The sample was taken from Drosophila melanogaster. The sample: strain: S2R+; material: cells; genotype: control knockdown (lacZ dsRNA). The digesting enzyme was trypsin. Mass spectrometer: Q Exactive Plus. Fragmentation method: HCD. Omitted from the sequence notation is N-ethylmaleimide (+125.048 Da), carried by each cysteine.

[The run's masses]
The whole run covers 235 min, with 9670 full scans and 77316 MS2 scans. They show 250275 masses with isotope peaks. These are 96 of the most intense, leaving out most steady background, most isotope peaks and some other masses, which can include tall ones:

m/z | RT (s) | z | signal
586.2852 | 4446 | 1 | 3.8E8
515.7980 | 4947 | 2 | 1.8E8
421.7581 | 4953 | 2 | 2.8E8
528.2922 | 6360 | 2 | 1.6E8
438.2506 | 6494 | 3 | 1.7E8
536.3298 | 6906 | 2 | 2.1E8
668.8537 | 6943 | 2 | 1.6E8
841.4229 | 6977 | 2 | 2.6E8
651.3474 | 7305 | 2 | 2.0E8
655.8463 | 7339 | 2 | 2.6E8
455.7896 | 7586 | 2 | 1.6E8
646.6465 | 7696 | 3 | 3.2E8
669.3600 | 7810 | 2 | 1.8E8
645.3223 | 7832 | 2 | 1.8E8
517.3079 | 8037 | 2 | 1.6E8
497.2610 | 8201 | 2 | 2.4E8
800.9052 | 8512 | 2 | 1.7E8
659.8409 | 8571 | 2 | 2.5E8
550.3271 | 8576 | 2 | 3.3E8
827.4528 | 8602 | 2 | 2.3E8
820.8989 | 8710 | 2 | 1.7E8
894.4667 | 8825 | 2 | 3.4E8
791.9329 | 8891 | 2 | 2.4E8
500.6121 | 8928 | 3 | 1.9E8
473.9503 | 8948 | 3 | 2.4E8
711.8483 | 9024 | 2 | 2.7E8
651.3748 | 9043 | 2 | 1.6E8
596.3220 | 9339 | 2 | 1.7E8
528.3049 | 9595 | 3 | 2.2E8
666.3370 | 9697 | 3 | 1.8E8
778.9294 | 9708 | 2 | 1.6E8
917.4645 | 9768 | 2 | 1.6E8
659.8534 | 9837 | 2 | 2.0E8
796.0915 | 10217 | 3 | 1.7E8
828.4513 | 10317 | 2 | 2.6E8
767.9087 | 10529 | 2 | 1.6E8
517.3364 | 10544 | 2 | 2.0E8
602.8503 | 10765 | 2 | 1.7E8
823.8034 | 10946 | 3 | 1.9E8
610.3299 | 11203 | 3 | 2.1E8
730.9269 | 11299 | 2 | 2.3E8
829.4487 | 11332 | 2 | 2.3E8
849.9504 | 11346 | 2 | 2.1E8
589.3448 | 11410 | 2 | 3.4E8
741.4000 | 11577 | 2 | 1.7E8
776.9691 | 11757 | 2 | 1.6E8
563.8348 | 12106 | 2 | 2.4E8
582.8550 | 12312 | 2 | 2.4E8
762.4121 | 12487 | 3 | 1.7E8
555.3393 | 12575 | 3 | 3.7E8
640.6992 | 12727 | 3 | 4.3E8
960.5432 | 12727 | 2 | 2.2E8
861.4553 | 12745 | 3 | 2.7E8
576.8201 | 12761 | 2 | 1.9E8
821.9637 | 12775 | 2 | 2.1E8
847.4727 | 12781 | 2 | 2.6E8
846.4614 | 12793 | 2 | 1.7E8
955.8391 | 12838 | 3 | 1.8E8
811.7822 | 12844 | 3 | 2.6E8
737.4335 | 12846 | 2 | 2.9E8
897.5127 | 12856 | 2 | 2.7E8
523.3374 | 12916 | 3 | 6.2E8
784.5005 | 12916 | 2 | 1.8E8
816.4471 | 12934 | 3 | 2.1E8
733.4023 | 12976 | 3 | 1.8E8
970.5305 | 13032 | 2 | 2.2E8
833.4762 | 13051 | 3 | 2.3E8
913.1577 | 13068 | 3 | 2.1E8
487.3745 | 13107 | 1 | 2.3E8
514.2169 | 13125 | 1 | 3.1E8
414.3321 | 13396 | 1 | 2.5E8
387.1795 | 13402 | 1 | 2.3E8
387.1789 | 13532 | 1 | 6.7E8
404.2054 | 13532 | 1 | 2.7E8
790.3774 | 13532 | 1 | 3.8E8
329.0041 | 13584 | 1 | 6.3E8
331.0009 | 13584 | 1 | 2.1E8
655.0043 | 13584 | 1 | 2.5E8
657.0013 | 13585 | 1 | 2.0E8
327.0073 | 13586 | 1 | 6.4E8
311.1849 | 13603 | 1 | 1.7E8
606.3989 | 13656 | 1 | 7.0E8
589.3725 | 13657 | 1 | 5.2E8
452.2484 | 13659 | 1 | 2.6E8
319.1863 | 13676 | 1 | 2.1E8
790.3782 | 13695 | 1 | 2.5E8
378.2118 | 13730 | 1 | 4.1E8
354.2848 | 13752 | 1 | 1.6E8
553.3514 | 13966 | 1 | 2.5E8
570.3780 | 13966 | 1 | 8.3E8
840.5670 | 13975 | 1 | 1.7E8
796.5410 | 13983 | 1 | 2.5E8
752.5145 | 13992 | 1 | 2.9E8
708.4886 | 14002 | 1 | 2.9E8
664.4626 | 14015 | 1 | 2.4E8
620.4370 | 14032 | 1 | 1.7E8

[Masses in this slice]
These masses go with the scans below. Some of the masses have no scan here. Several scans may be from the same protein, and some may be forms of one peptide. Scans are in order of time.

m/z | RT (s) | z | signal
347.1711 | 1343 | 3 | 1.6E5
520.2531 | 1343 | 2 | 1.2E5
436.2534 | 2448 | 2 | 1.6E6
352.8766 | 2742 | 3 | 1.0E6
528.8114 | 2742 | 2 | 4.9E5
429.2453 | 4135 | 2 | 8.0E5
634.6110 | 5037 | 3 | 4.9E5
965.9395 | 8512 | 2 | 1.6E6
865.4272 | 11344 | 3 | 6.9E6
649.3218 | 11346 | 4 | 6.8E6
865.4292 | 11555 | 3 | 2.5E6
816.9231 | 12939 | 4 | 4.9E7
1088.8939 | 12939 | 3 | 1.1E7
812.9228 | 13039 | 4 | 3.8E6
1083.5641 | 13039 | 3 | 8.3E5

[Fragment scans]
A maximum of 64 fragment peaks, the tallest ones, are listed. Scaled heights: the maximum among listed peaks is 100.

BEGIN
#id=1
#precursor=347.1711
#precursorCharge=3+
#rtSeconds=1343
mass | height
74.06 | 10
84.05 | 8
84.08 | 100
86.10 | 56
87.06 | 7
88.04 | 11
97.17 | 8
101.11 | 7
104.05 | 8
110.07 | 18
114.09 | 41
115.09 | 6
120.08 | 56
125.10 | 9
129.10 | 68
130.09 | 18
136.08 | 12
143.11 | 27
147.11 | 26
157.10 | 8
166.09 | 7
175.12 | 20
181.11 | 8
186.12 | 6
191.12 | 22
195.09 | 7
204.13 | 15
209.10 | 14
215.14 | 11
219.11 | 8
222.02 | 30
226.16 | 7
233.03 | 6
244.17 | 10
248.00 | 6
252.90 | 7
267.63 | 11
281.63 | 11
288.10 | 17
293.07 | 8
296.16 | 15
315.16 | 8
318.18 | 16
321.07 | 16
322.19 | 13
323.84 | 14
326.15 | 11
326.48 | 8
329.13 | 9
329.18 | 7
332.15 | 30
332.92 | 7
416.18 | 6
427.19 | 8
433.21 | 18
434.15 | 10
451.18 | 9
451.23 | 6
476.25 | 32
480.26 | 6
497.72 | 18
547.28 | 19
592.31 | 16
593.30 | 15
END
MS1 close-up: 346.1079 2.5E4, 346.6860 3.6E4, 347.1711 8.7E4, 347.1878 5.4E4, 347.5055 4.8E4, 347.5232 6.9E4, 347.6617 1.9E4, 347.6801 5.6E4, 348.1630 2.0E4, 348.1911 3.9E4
Matches:
1. CHIKDNGK (98%)
Matched peaks: 147.11 = y1 | 74.06 = y1++ | 204.13 = y2 | 318.18 = y3 | 433.21 = y4 | 129.10 = y1-H2O | 130.09 = y1-NH3 | 186.12 = y2-H2O | 416.18 = y4-NH3 | 329.18 = y6-NH3++ | 84.08 = K-NH3 immonium | 86.10 = L/I immonium | 87.06 = N immonium | 88.04 = D immonium | 101.11 = K immonium | 110.07 = H immonium

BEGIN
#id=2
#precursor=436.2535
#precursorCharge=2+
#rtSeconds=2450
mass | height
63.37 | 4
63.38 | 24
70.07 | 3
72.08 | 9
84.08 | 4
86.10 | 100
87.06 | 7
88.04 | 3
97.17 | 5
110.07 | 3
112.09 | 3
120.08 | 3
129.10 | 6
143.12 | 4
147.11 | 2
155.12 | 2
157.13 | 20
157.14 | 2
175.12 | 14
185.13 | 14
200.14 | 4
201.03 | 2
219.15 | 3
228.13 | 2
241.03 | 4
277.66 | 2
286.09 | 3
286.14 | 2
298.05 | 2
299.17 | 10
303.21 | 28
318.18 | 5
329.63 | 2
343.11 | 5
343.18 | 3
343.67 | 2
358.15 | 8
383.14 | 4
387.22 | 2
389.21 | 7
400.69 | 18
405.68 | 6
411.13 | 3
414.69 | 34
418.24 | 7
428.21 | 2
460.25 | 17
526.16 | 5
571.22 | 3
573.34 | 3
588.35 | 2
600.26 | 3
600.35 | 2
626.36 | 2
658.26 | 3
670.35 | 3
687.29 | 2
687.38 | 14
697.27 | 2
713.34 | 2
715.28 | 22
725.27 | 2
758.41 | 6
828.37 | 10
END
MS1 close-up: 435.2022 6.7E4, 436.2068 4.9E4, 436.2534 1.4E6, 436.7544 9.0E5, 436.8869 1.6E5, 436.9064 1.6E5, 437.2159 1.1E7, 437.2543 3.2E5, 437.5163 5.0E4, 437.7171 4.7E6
Matches:
1. LANIAAGNK (99%)
Matched peaks: 147.11 = y1 | 318.18 = y3 | 389.21 = y4 | 460.25 = y5 | 573.34 = y6 | 687.38 = y7 | 758.41 = y8 | 185.13 = b2 | 299.17 = b3 | 129.10 = y1-H2O | 670.35 = y7-NH3 | 157.13 = a2 | 200.14 = int. NI-CO | 228.13 = int. NI | 84.08 = K-NH3 immonium | 86.10 = L/I immonium | 87.06 = N immonium

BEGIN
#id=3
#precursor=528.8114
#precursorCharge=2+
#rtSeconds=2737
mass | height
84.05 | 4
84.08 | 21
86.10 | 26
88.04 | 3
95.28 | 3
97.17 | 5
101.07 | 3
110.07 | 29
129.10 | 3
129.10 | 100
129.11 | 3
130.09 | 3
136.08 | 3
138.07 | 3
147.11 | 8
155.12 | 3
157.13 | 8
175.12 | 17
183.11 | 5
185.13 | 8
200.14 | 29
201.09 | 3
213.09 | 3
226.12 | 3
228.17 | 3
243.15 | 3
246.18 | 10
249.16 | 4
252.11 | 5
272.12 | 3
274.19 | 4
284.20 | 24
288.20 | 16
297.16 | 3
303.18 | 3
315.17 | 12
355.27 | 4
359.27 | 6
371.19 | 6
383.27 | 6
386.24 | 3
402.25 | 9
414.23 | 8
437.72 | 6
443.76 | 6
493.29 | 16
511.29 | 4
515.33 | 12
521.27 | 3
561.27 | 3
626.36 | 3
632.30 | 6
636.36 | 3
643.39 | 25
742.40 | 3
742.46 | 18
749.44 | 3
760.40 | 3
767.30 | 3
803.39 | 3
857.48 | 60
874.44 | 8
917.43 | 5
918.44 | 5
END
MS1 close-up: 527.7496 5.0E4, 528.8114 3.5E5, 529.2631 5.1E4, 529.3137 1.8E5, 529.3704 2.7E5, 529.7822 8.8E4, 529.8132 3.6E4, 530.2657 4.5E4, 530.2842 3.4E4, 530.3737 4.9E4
Matches:
1. AKDVQLQVR (99%)
Matched peaks: 175.12 = y1 | 274.19 = y2 | 402.25 = y3 | 515.33 = y4 | 643.39 = y5 | 742.46 = y6 | 857.48 = y7 | 493.29 = y8++ | 200.14 = b2 | 315.17 = b3 | 414.23 = b4 | 626.36 = y5-NH3 | 183.11 = b2-NH3 | 297.16 = b3-H2O | 386.24 = a4 | 84.05 = Q-NH3 immonium | 84.08 = K-NH3 immonium | 86.10 = L/I immonium | 88.04 = D immonium | 101.07 = Q immonium

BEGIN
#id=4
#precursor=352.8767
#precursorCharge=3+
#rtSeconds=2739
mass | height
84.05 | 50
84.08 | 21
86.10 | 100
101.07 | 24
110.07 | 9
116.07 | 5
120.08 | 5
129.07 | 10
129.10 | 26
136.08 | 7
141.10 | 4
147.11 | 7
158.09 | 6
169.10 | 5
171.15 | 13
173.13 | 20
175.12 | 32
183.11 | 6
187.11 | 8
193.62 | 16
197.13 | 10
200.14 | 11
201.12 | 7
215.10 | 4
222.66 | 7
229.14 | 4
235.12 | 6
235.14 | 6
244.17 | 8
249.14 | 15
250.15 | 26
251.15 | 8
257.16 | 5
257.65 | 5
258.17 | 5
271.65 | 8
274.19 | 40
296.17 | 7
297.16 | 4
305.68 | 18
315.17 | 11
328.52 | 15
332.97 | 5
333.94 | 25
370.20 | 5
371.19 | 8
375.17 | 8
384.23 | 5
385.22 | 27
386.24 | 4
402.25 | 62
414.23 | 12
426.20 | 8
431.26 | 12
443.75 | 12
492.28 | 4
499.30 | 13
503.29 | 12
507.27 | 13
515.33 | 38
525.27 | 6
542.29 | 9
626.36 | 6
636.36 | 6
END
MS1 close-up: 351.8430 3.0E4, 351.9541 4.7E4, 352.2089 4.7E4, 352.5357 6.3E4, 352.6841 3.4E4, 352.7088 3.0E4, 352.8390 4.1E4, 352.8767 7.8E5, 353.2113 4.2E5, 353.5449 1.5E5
The same neutral mass as scan 3, at another charge and at about the same time. Shared peaks include scan 3's b2, b3, b4, y1, y2, y3 and y4.
Matches:
1. AKDVQLQVR (99%)
Matched peaks: 175.12 = y1 | 274.19 = y2 | 402.25 = y3 | 515.33 = y4 | 258.17 = y4++ | 200.14 = b2 | 315.17 = b3 | 414.23 = b4 | 542.29 = b5 | 271.65 = b5++ | 158.09 = y1-NH3 | 257.16 = y2-NH3 | 384.23 = y3-H2O | 385.22 = y3-NH3 | 626.36 = y5-NH3 | 183.11 = b2-NH3 | 297.16 = b3-H2O | 525.27 = b5-NH3 | 386.24 = a4 | 187.11 = int. DV-CO | 215.10 = int. DV | 84.05 = Q-NH3 immonium | 84.08 = K-NH3 immonium | 86.10 = L/I immonium | 101.07 = Q immonium

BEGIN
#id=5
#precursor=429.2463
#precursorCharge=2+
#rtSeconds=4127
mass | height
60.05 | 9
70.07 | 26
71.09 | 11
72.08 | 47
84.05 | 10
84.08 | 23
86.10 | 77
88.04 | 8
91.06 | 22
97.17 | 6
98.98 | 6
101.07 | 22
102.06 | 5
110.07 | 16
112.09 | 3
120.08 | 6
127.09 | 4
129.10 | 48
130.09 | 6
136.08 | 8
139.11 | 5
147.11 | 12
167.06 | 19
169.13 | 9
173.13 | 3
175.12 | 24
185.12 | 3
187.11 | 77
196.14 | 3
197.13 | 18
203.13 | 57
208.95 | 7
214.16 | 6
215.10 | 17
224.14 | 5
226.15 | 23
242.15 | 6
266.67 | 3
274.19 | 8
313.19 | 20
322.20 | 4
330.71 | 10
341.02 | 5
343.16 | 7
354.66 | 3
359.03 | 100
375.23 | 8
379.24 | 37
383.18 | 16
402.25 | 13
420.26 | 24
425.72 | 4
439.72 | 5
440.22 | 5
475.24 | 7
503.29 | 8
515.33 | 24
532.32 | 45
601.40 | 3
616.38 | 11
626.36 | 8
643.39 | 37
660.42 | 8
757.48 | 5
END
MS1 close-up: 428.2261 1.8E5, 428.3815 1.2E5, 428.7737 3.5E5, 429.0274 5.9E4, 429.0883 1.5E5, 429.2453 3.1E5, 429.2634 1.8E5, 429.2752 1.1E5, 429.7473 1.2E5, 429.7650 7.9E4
Compared with scan 3, this peptide measures about 199.13 Da lighter. Shared peaks include that scan's y1, y2, y3, y4 and y5. Moved by the same mass: scan 3's b4 to 215.10 (b2 here).
Matches:
1. DVQLQVR (95%)
Matched peaks: 175.12 = y1 | 274.19 = y2 | 402.25 = y3 | 515.33 = y4 | 643.39 = y5 | 322.20 = y5++ | 215.10 = b2 | 343.16 = b3 | 626.36 = y5-NH3 | 88.04 = a1 | 187.11 = a2 | 72.08 = V immonium | 84.05 = Q-NH3 immonium | 86.10 = L/I immonium | 101.07 = Q immonium | 112.09 = R-NH3 immonium

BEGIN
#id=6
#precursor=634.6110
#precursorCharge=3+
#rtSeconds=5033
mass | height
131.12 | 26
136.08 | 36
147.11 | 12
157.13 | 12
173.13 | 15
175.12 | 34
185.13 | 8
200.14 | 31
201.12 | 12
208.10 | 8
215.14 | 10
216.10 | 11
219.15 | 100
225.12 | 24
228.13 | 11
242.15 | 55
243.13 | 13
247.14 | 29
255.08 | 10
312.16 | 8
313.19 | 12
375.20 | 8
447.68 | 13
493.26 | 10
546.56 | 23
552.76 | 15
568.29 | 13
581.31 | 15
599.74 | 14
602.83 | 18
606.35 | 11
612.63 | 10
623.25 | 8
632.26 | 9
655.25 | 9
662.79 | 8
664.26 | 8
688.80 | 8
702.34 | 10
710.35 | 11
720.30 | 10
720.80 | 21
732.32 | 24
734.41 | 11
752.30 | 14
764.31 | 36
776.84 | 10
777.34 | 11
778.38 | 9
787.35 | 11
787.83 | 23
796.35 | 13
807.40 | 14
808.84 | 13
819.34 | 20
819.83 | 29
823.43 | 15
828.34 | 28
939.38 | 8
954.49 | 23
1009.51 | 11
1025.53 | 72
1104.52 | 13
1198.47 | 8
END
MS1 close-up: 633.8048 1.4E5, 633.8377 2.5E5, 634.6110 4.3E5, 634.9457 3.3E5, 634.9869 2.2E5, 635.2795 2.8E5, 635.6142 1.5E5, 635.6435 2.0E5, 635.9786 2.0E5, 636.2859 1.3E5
Matches:
1. FVQSLESM[+15.9949]M[+15.9949]DCNGKR (99%)
Matched peaks: 175.12 = y1 | 702.34 = y5 | 1198.47 = y9 | 599.74 = y9++ | 664.26 = y10++ | 720.80 = y11++ | 764.31 = y12++ | 828.34 = y13++ | 247.14 = b2 | 375.20 = b3 | 632.26 = y10-CH4SO++ | 655.25 = y10-H2O++ | 688.80 = y11-CH4SO++ | 732.32 = y12-CH4SO++ | 796.35 = y13-CH4SO++ | 819.34 = y13-H2O++ | 819.83 = y13-NH3++ | 219.15 = a2

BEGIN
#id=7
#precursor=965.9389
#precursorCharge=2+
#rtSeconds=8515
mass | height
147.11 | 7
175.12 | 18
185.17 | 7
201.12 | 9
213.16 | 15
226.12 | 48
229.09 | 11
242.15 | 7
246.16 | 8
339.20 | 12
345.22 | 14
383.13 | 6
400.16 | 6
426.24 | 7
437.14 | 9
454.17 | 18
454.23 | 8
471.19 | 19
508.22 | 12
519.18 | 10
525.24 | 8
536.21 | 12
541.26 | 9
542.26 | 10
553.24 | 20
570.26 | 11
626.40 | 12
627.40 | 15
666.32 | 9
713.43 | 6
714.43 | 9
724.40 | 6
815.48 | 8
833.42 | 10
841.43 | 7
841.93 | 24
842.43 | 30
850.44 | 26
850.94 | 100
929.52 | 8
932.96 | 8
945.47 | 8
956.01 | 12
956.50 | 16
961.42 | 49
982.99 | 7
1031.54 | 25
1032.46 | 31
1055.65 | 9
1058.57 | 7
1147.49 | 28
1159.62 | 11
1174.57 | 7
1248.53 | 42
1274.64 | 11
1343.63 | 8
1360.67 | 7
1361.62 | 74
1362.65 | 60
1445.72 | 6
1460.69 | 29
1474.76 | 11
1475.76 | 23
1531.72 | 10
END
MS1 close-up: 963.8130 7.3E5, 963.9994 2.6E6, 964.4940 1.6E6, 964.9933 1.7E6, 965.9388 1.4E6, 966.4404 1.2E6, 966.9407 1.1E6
Matches:
1. NNGNAVLTDAPSSTWCR (99%)
Matched peaks: 175.12 = y1 | 961.42 = y7 | 1032.46 = y8 | 1147.49 = y9 | 1248.53 = y10 | 1361.62 = y11 | 1460.69 = y12 | 1531.72 = y13 | 229.09 = b2 | 400.16 = b4 | 471.19 = b5 | 570.26 = b6 | 508.22 = y8-NH3++ | 383.13 = b4-NH3 | 454.17 = b5-NH3 | 553.24 = b6-NH3 | 666.32 = b7-NH3 | 542.26 = a6

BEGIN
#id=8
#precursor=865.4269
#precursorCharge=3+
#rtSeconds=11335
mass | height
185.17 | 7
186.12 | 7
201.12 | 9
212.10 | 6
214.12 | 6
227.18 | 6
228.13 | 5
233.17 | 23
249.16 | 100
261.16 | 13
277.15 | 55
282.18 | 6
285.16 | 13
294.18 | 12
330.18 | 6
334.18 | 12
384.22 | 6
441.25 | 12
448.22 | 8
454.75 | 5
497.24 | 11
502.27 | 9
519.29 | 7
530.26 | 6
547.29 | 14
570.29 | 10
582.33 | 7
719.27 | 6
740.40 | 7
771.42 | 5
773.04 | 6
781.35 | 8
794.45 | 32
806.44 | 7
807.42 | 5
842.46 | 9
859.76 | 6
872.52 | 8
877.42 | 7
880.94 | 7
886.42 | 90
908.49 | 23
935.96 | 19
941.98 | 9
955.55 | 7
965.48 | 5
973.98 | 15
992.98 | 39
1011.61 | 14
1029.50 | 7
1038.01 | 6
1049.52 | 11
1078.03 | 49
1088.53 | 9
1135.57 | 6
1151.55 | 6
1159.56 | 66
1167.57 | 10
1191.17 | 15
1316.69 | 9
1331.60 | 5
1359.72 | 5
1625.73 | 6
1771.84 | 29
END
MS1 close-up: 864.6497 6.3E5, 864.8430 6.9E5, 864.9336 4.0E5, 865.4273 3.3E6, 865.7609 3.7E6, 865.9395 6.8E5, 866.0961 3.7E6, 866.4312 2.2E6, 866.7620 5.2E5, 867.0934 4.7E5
Matches:
1. IFSATQWM[+15.9949]DQTQSVIAHM[+15.9949]LQVK (90%)
Matched peaks: 771.42 = y6 | 842.46 = y7 | 955.55 = y8 | 807.42 = y14++ | 880.94 = y15++ | 973.98 = y16++ | 1038.01 = y17++ | 1088.53 = y18++ | 1167.57 = y20++ | 261.16 = b2 | 519.29 = y9-NH3++ | 941.98 = y16-CH4SO++ | 1029.50 = y17-NH3++ | 1135.57 = y20-CH4SO++ | 330.18 = b3-H2O | 502.27 = b5-H2O | 233.17 = a2 | 859.76 = p-NH3+++

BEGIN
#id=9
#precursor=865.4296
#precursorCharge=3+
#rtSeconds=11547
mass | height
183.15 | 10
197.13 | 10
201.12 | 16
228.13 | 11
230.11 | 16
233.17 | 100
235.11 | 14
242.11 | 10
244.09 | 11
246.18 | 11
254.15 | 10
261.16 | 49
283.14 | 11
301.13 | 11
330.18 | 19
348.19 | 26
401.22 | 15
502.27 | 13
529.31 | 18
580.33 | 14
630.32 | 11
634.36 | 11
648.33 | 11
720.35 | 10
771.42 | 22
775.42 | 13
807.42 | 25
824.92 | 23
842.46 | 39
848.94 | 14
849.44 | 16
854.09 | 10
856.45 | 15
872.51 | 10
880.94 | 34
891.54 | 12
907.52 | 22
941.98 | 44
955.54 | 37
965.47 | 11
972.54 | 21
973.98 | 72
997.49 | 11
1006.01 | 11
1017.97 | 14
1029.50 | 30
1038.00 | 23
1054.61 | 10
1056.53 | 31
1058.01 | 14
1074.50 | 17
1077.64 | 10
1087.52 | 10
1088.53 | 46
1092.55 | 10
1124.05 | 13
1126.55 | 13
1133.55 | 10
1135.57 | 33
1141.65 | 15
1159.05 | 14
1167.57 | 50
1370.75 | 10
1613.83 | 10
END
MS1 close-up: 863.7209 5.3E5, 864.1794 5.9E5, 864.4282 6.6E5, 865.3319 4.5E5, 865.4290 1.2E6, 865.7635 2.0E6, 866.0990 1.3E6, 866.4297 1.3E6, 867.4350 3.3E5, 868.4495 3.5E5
The same precursor as scan 8, but 4 min later. Shared peaks include scan 8's y7, y8, y14++, y15++, y16++, y17++, y18++ and y20++.
Matches:
1. IFSATQWM[+15.9949]DQTQSVIAHM[+15.9949]LQVK (99%)
Matched peaks: 246.18 = y2 | 634.36 = y5 | 771.42 = y6 | 842.46 = y7 | 955.54 = y8 | 1054.61 = y9 | 1141.65 = y10 | 1370.75 = y12 | 1613.83 = y14 | 807.42 = y14++ | 880.94 = y15++ | 973.98 = y16++ | 1038.00 = y17++ | 1088.53 = y18++ | 1124.05 = y19++ | 1167.57 = y20++ | 261.16 = b2 | 348.19 = b3 | 648.33 = b6 | 891.54 = y8-CH4SO | 1077.64 = y10-CH4SO | 775.42 = y14-CH4SO++ | 848.94 = y15-CH4SO++ | 941.98 = y16-CH4SO++ | 965.47 = y16-NH3++ | 1006.01 = y17-CH4SO++ | 1029.50 = y17-NH3++ | 1056.53 = y18-CH4SO++ | 1135.57 = y20-CH4SO++ | 1159.05 = y20-NH3++ | 330.18 = b3-H2O | 401.22 = b4-H2O | 502.27 = b5-H2O | 630.32 = b6-H2O | 233.17 = a2 | 228.13 = int. QV | 230.11 = int. TQ | 235.11 = int. FS | 244.09 = int. DQ | 849.44 = y15-CH4SO++ isotope

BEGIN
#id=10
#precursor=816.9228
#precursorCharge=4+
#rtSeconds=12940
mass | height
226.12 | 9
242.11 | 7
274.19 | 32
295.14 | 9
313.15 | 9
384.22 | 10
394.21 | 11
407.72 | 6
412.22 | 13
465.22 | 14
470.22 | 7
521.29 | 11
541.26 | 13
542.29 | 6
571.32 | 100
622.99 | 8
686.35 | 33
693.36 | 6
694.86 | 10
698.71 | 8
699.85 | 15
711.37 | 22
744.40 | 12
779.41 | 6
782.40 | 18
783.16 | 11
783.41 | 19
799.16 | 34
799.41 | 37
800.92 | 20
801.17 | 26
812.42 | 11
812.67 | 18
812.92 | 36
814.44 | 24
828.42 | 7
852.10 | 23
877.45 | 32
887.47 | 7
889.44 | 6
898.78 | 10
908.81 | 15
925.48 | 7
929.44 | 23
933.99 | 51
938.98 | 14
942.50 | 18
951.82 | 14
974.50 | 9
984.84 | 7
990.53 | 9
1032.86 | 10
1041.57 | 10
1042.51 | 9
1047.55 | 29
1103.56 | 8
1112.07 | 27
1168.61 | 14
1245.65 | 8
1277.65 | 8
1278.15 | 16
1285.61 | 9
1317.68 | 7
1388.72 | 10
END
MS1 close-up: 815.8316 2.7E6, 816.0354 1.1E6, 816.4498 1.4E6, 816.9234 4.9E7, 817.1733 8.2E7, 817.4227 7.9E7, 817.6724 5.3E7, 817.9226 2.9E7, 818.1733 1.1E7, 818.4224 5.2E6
Matches:
1. APGSVEGIAM[+15.9949]IENIIEHVAFEVQKDPAEVR (85%)
2. PAGSVEGIAM[+15.9949]IENIIEHVAFEVQKDPAEVR (15%)
Matched peaks for the first candidate: 274.19 = y2 | 571.32 = y5 | 686.35 = y6 | 814.44 = y7 | 407.72 = y7++ | 942.50 = y8 | 1041.57 = y9 | 521.29 = y9++ | 1317.68 = y11 | 1388.72 = y12 | 694.86 = y12++ | 744.40 = y13++ | 812.92 = y14++ | 542.29 = y14+++ | 877.45 = y15++ | 933.99 = y16++ | 622.99 = y16+++ | 990.53 = y17++ | 1047.55 = y18++ | 698.71 = y18+++ | 1112.07 = y19++ | 1168.61 = y20++ | 779.41 = y20+++ | 828.42 = y21+++ | 1277.65 = y22++ | 852.10 = y22+++ | 908.81 = y24+++ | 951.82 = y25+++ | 984.84 = y26+++ | 1032.86 = y28+++ | 799.16 = y29++++ | 226.12 = b3 | 313.15 = b4 | 412.22 = b5 | 541.26 = b6 | 711.37 = b8 | 782.40 = b9 | 929.44 = b10 | 1285.61 = b13 | 889.44 = b17++ | 938.98 = b18++ | 974.50 = b19++ | 898.78 = b25+++ | 925.48 = y8-NH3 | 1245.65 = y22-CH4SO++ | 295.14 = b4-H2O | 394.21 = b5-H2O | 693.36 = b8-H2O | 384.22 = a5 | 800.92 = p-CH4SO++++ | 812.42 = p-H2O++++ | 812.67 = p-NH3++++ | 242.11 = int. PGS | 470.22 = int. PGSVE | 799.41 = y29++++ isotope | 801.17 = p-CH4SO++++ isotope | 1278.15 = y22++ isotope

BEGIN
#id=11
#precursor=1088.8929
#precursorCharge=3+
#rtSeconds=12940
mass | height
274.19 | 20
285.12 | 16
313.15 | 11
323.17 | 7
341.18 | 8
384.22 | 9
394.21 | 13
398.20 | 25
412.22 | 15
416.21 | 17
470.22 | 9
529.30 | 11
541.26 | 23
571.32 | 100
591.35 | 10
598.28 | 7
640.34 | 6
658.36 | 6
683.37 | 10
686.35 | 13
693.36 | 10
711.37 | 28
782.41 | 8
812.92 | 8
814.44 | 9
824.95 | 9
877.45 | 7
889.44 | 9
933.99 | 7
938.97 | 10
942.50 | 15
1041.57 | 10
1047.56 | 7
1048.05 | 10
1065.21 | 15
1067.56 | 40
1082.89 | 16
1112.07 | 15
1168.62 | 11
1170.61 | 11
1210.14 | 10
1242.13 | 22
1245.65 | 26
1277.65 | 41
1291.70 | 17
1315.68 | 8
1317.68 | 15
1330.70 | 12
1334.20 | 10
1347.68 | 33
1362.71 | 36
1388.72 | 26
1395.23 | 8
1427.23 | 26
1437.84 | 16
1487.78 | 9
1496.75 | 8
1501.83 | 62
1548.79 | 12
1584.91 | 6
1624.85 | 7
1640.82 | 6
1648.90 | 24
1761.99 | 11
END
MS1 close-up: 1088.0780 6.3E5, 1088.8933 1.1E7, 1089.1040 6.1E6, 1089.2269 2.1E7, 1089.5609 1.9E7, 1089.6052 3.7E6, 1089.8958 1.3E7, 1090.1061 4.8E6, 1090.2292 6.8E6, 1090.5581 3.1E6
Same neutral mass as scan 10, at another charge and at about the same time. Shared peaks include scan 10's y12, y14++, y15++, y16++, y18++, y19++, y20++ and y22++.
Matches:
1. APGSVEGIAM[+15.9949]IENIIEHVAFEVQKDPAEVR (99%)
Matched peaks: 274.19 = y2 | 571.32 = y5 | 686.35 = y6 | 814.44 = y7 | 942.50 = y8 | 1041.57 = y9 | 1170.61 = y10 | 1317.68 = y11 | 1388.72 = y12 | 1487.78 = y13 | 1624.85 = y14 | 812.92 = y14++ | 877.45 = y15++ | 933.99 = y16++ | 1047.56 = y18++ | 1112.07 = y19++ | 1168.62 = y20++ | 1242.13 = y21++ | 1277.65 = y22++ | 1334.20 = y23++ | 1362.71 = y24++ | 1427.23 = y25++ | 1548.79 = y28++ | 1065.21 = y29+++ | 313.15 = b4 | 412.22 = b5 | 541.26 = b6 | 598.28 = b7 | 711.37 = b8 | 782.41 = b9 | 1640.82 = b16 | 889.44 = b17++ | 938.97 = b18++ | 1347.68 = b25++ | 1210.14 = y21-CH4SO++ | 1245.65 = y22-CH4SO++ | 1330.70 = y24-CH4SO++ | 1395.23 = y25-CH4SO++ | 394.21 = b5-H2O | 693.36 = b8-H2O | 384.22 = a5 | 683.37 = a8 | 1067.56 = p-CH4SO+++ | 1082.89 = p-H2O+++ | 341.18 = int. KDP | 470.22 = int. PGSVE | 1048.05 = y18++ isotope
Probably co-isolated: NSTIIFPLPM[+15.9949]ELLTPYLAK, charge 2, m/z 1089.11; its peaks: 416.21 = b4 | 529.30 = b5 | 591.35 = y5 | 1291.70 = y11 | 1501.83 = y13 | 1648.90 = y14 | 1761.99 = y15

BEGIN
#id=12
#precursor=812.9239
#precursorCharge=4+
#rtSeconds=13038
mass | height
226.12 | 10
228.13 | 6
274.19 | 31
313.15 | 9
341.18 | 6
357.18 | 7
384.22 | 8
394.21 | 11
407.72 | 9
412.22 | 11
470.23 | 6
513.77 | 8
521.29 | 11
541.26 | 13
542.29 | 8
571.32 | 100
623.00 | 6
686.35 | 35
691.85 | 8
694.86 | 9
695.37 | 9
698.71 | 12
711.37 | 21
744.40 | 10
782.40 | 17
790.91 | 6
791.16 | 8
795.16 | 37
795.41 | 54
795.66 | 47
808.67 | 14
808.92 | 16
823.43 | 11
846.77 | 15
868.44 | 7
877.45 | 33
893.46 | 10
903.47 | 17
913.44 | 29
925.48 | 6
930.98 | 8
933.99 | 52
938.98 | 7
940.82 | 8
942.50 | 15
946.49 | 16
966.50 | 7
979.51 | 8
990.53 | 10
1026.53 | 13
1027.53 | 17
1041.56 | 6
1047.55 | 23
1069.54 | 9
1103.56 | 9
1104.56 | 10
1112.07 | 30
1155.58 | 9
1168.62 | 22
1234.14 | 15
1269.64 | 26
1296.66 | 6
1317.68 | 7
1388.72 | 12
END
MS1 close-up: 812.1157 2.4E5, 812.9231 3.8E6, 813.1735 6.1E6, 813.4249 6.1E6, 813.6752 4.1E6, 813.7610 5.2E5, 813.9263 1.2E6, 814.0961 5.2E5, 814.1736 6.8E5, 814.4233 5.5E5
Against scan 11, the neutral mass is about 15.99 Da lighter. The peaks in common include that scan's y9, y11, y12, y15++, y16++, y18++, y19++ and y20++. Moved by the same mass, divided by the ion's charge: scan 11's b18++ to 930.98, y21++ to 1234.14.
Matches:
1. APGSVEGIAMIENIIEHVAFEVQKDPAEVR (95%)
Matched peaks: 274.19 = y2 | 571.32 = y5 | 686.35 = y6 | 407.72 = y7++ | 942.50 = y8 | 1041.56 = y9 | 521.29 = y9++ | 1317.68 = y11 | 1388.72 = y12 | 694.86 = y12++ | 744.40 = y13++ | 542.29 = y14+++ | 877.45 = y15++ | 933.99 = y16++ | 623.00 = y16+++ | 990.53 = y17++ | 1047.55 = y18++ | 698.71 = y18+++ | 1112.07 = y19++ | 1168.62 = y20++ | 1234.14 = y21++ | 846.77 = y22+++ | 903.47 = y24+++ | 946.49 = y25+++ | 979.51 = y26+++ | 1027.53 = y28+++ | 795.16 = y29++++ | 226.12 = b3 | 313.15 = b4 | 412.22 = b5 | 541.26 = b6 | 711.37 = b8 | 782.40 = b9 | 913.44 = b10 | 1026.53 = b11 | 1155.58 = b12 | 930.98 = b18++ | 966.50 = b19++ | 1104.56 = b21++ | 893.46 = b25+++ | 925.48 = y8-NH3 | 868.44 = y15-H2O++ | 1103.56 = y19-NH3++ | 394.21 = b5-H2O | 384.22 = a5 | 808.67 = p-NH3++++ | 228.13 = int. NI | 341.18 = int. KDP | 357.18 = int. IEN | 470.23 = int. PGSVE | 695.37 = y12++ isotope | 795.41 = y29++++ isotope | 795.66 = y29++++ 2nd isotope | 808.92 = p-NH3++++ isotope

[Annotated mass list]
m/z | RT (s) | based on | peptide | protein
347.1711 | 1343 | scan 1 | CHIKDNGK | AOX3
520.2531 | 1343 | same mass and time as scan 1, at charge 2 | CHIKDNGK | AOX3
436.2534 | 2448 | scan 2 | LANIAAGNK | AOX3
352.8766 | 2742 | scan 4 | AKDVQLQVR | AOX3
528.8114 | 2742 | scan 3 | AKDVQLQVR | AOX3
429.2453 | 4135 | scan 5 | DVQLQVR | AOX3
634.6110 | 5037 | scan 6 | FVQSLESM[+15.9949]M[+15.9949]DCNGKR | AOX3
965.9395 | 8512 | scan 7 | NNGNAVLTDAPSSTWCR | AOX3
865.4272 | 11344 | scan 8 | IFSATQWM[+15.9949]DQTQSVIAHM[+15.9949]LQVK | AOX3
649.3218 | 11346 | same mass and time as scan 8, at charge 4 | IFSATQWM[+15.9949]DQTQSVIAHM[+15.9949]LQVK | AOX3
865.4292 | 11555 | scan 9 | IFSATQWM[+15.9949]DQTQSVIAHM[+15.9949]LQVK | AOX3
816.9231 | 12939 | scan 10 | APGSVEGIAM[+15.9949]IENIIEHVAFEVQKDPAEVR | AOX3
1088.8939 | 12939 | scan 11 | APGSVEGIAM[+15.9949]IENIIEHVAFEVQKDPAEVR | AOX3
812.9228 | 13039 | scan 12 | APGSVEGIAMIENIIEHVAFEVQKDPAEVR | AOX3
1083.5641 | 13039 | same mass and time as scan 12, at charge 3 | APGSVEGIAMIENIIEHVAFEVQKDPAEVR | AOX3

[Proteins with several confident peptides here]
- Scans 1, 2, 3, 4, 5, 6, 7, 8, 9, 10, 11 and 12: 8 peptides of Aldehyde oxidase 3, isoform A (AOX3, Q9VF51). These scans cover residues 724-754, 787-801, 810-817 and 859-914 of its 1254 residues.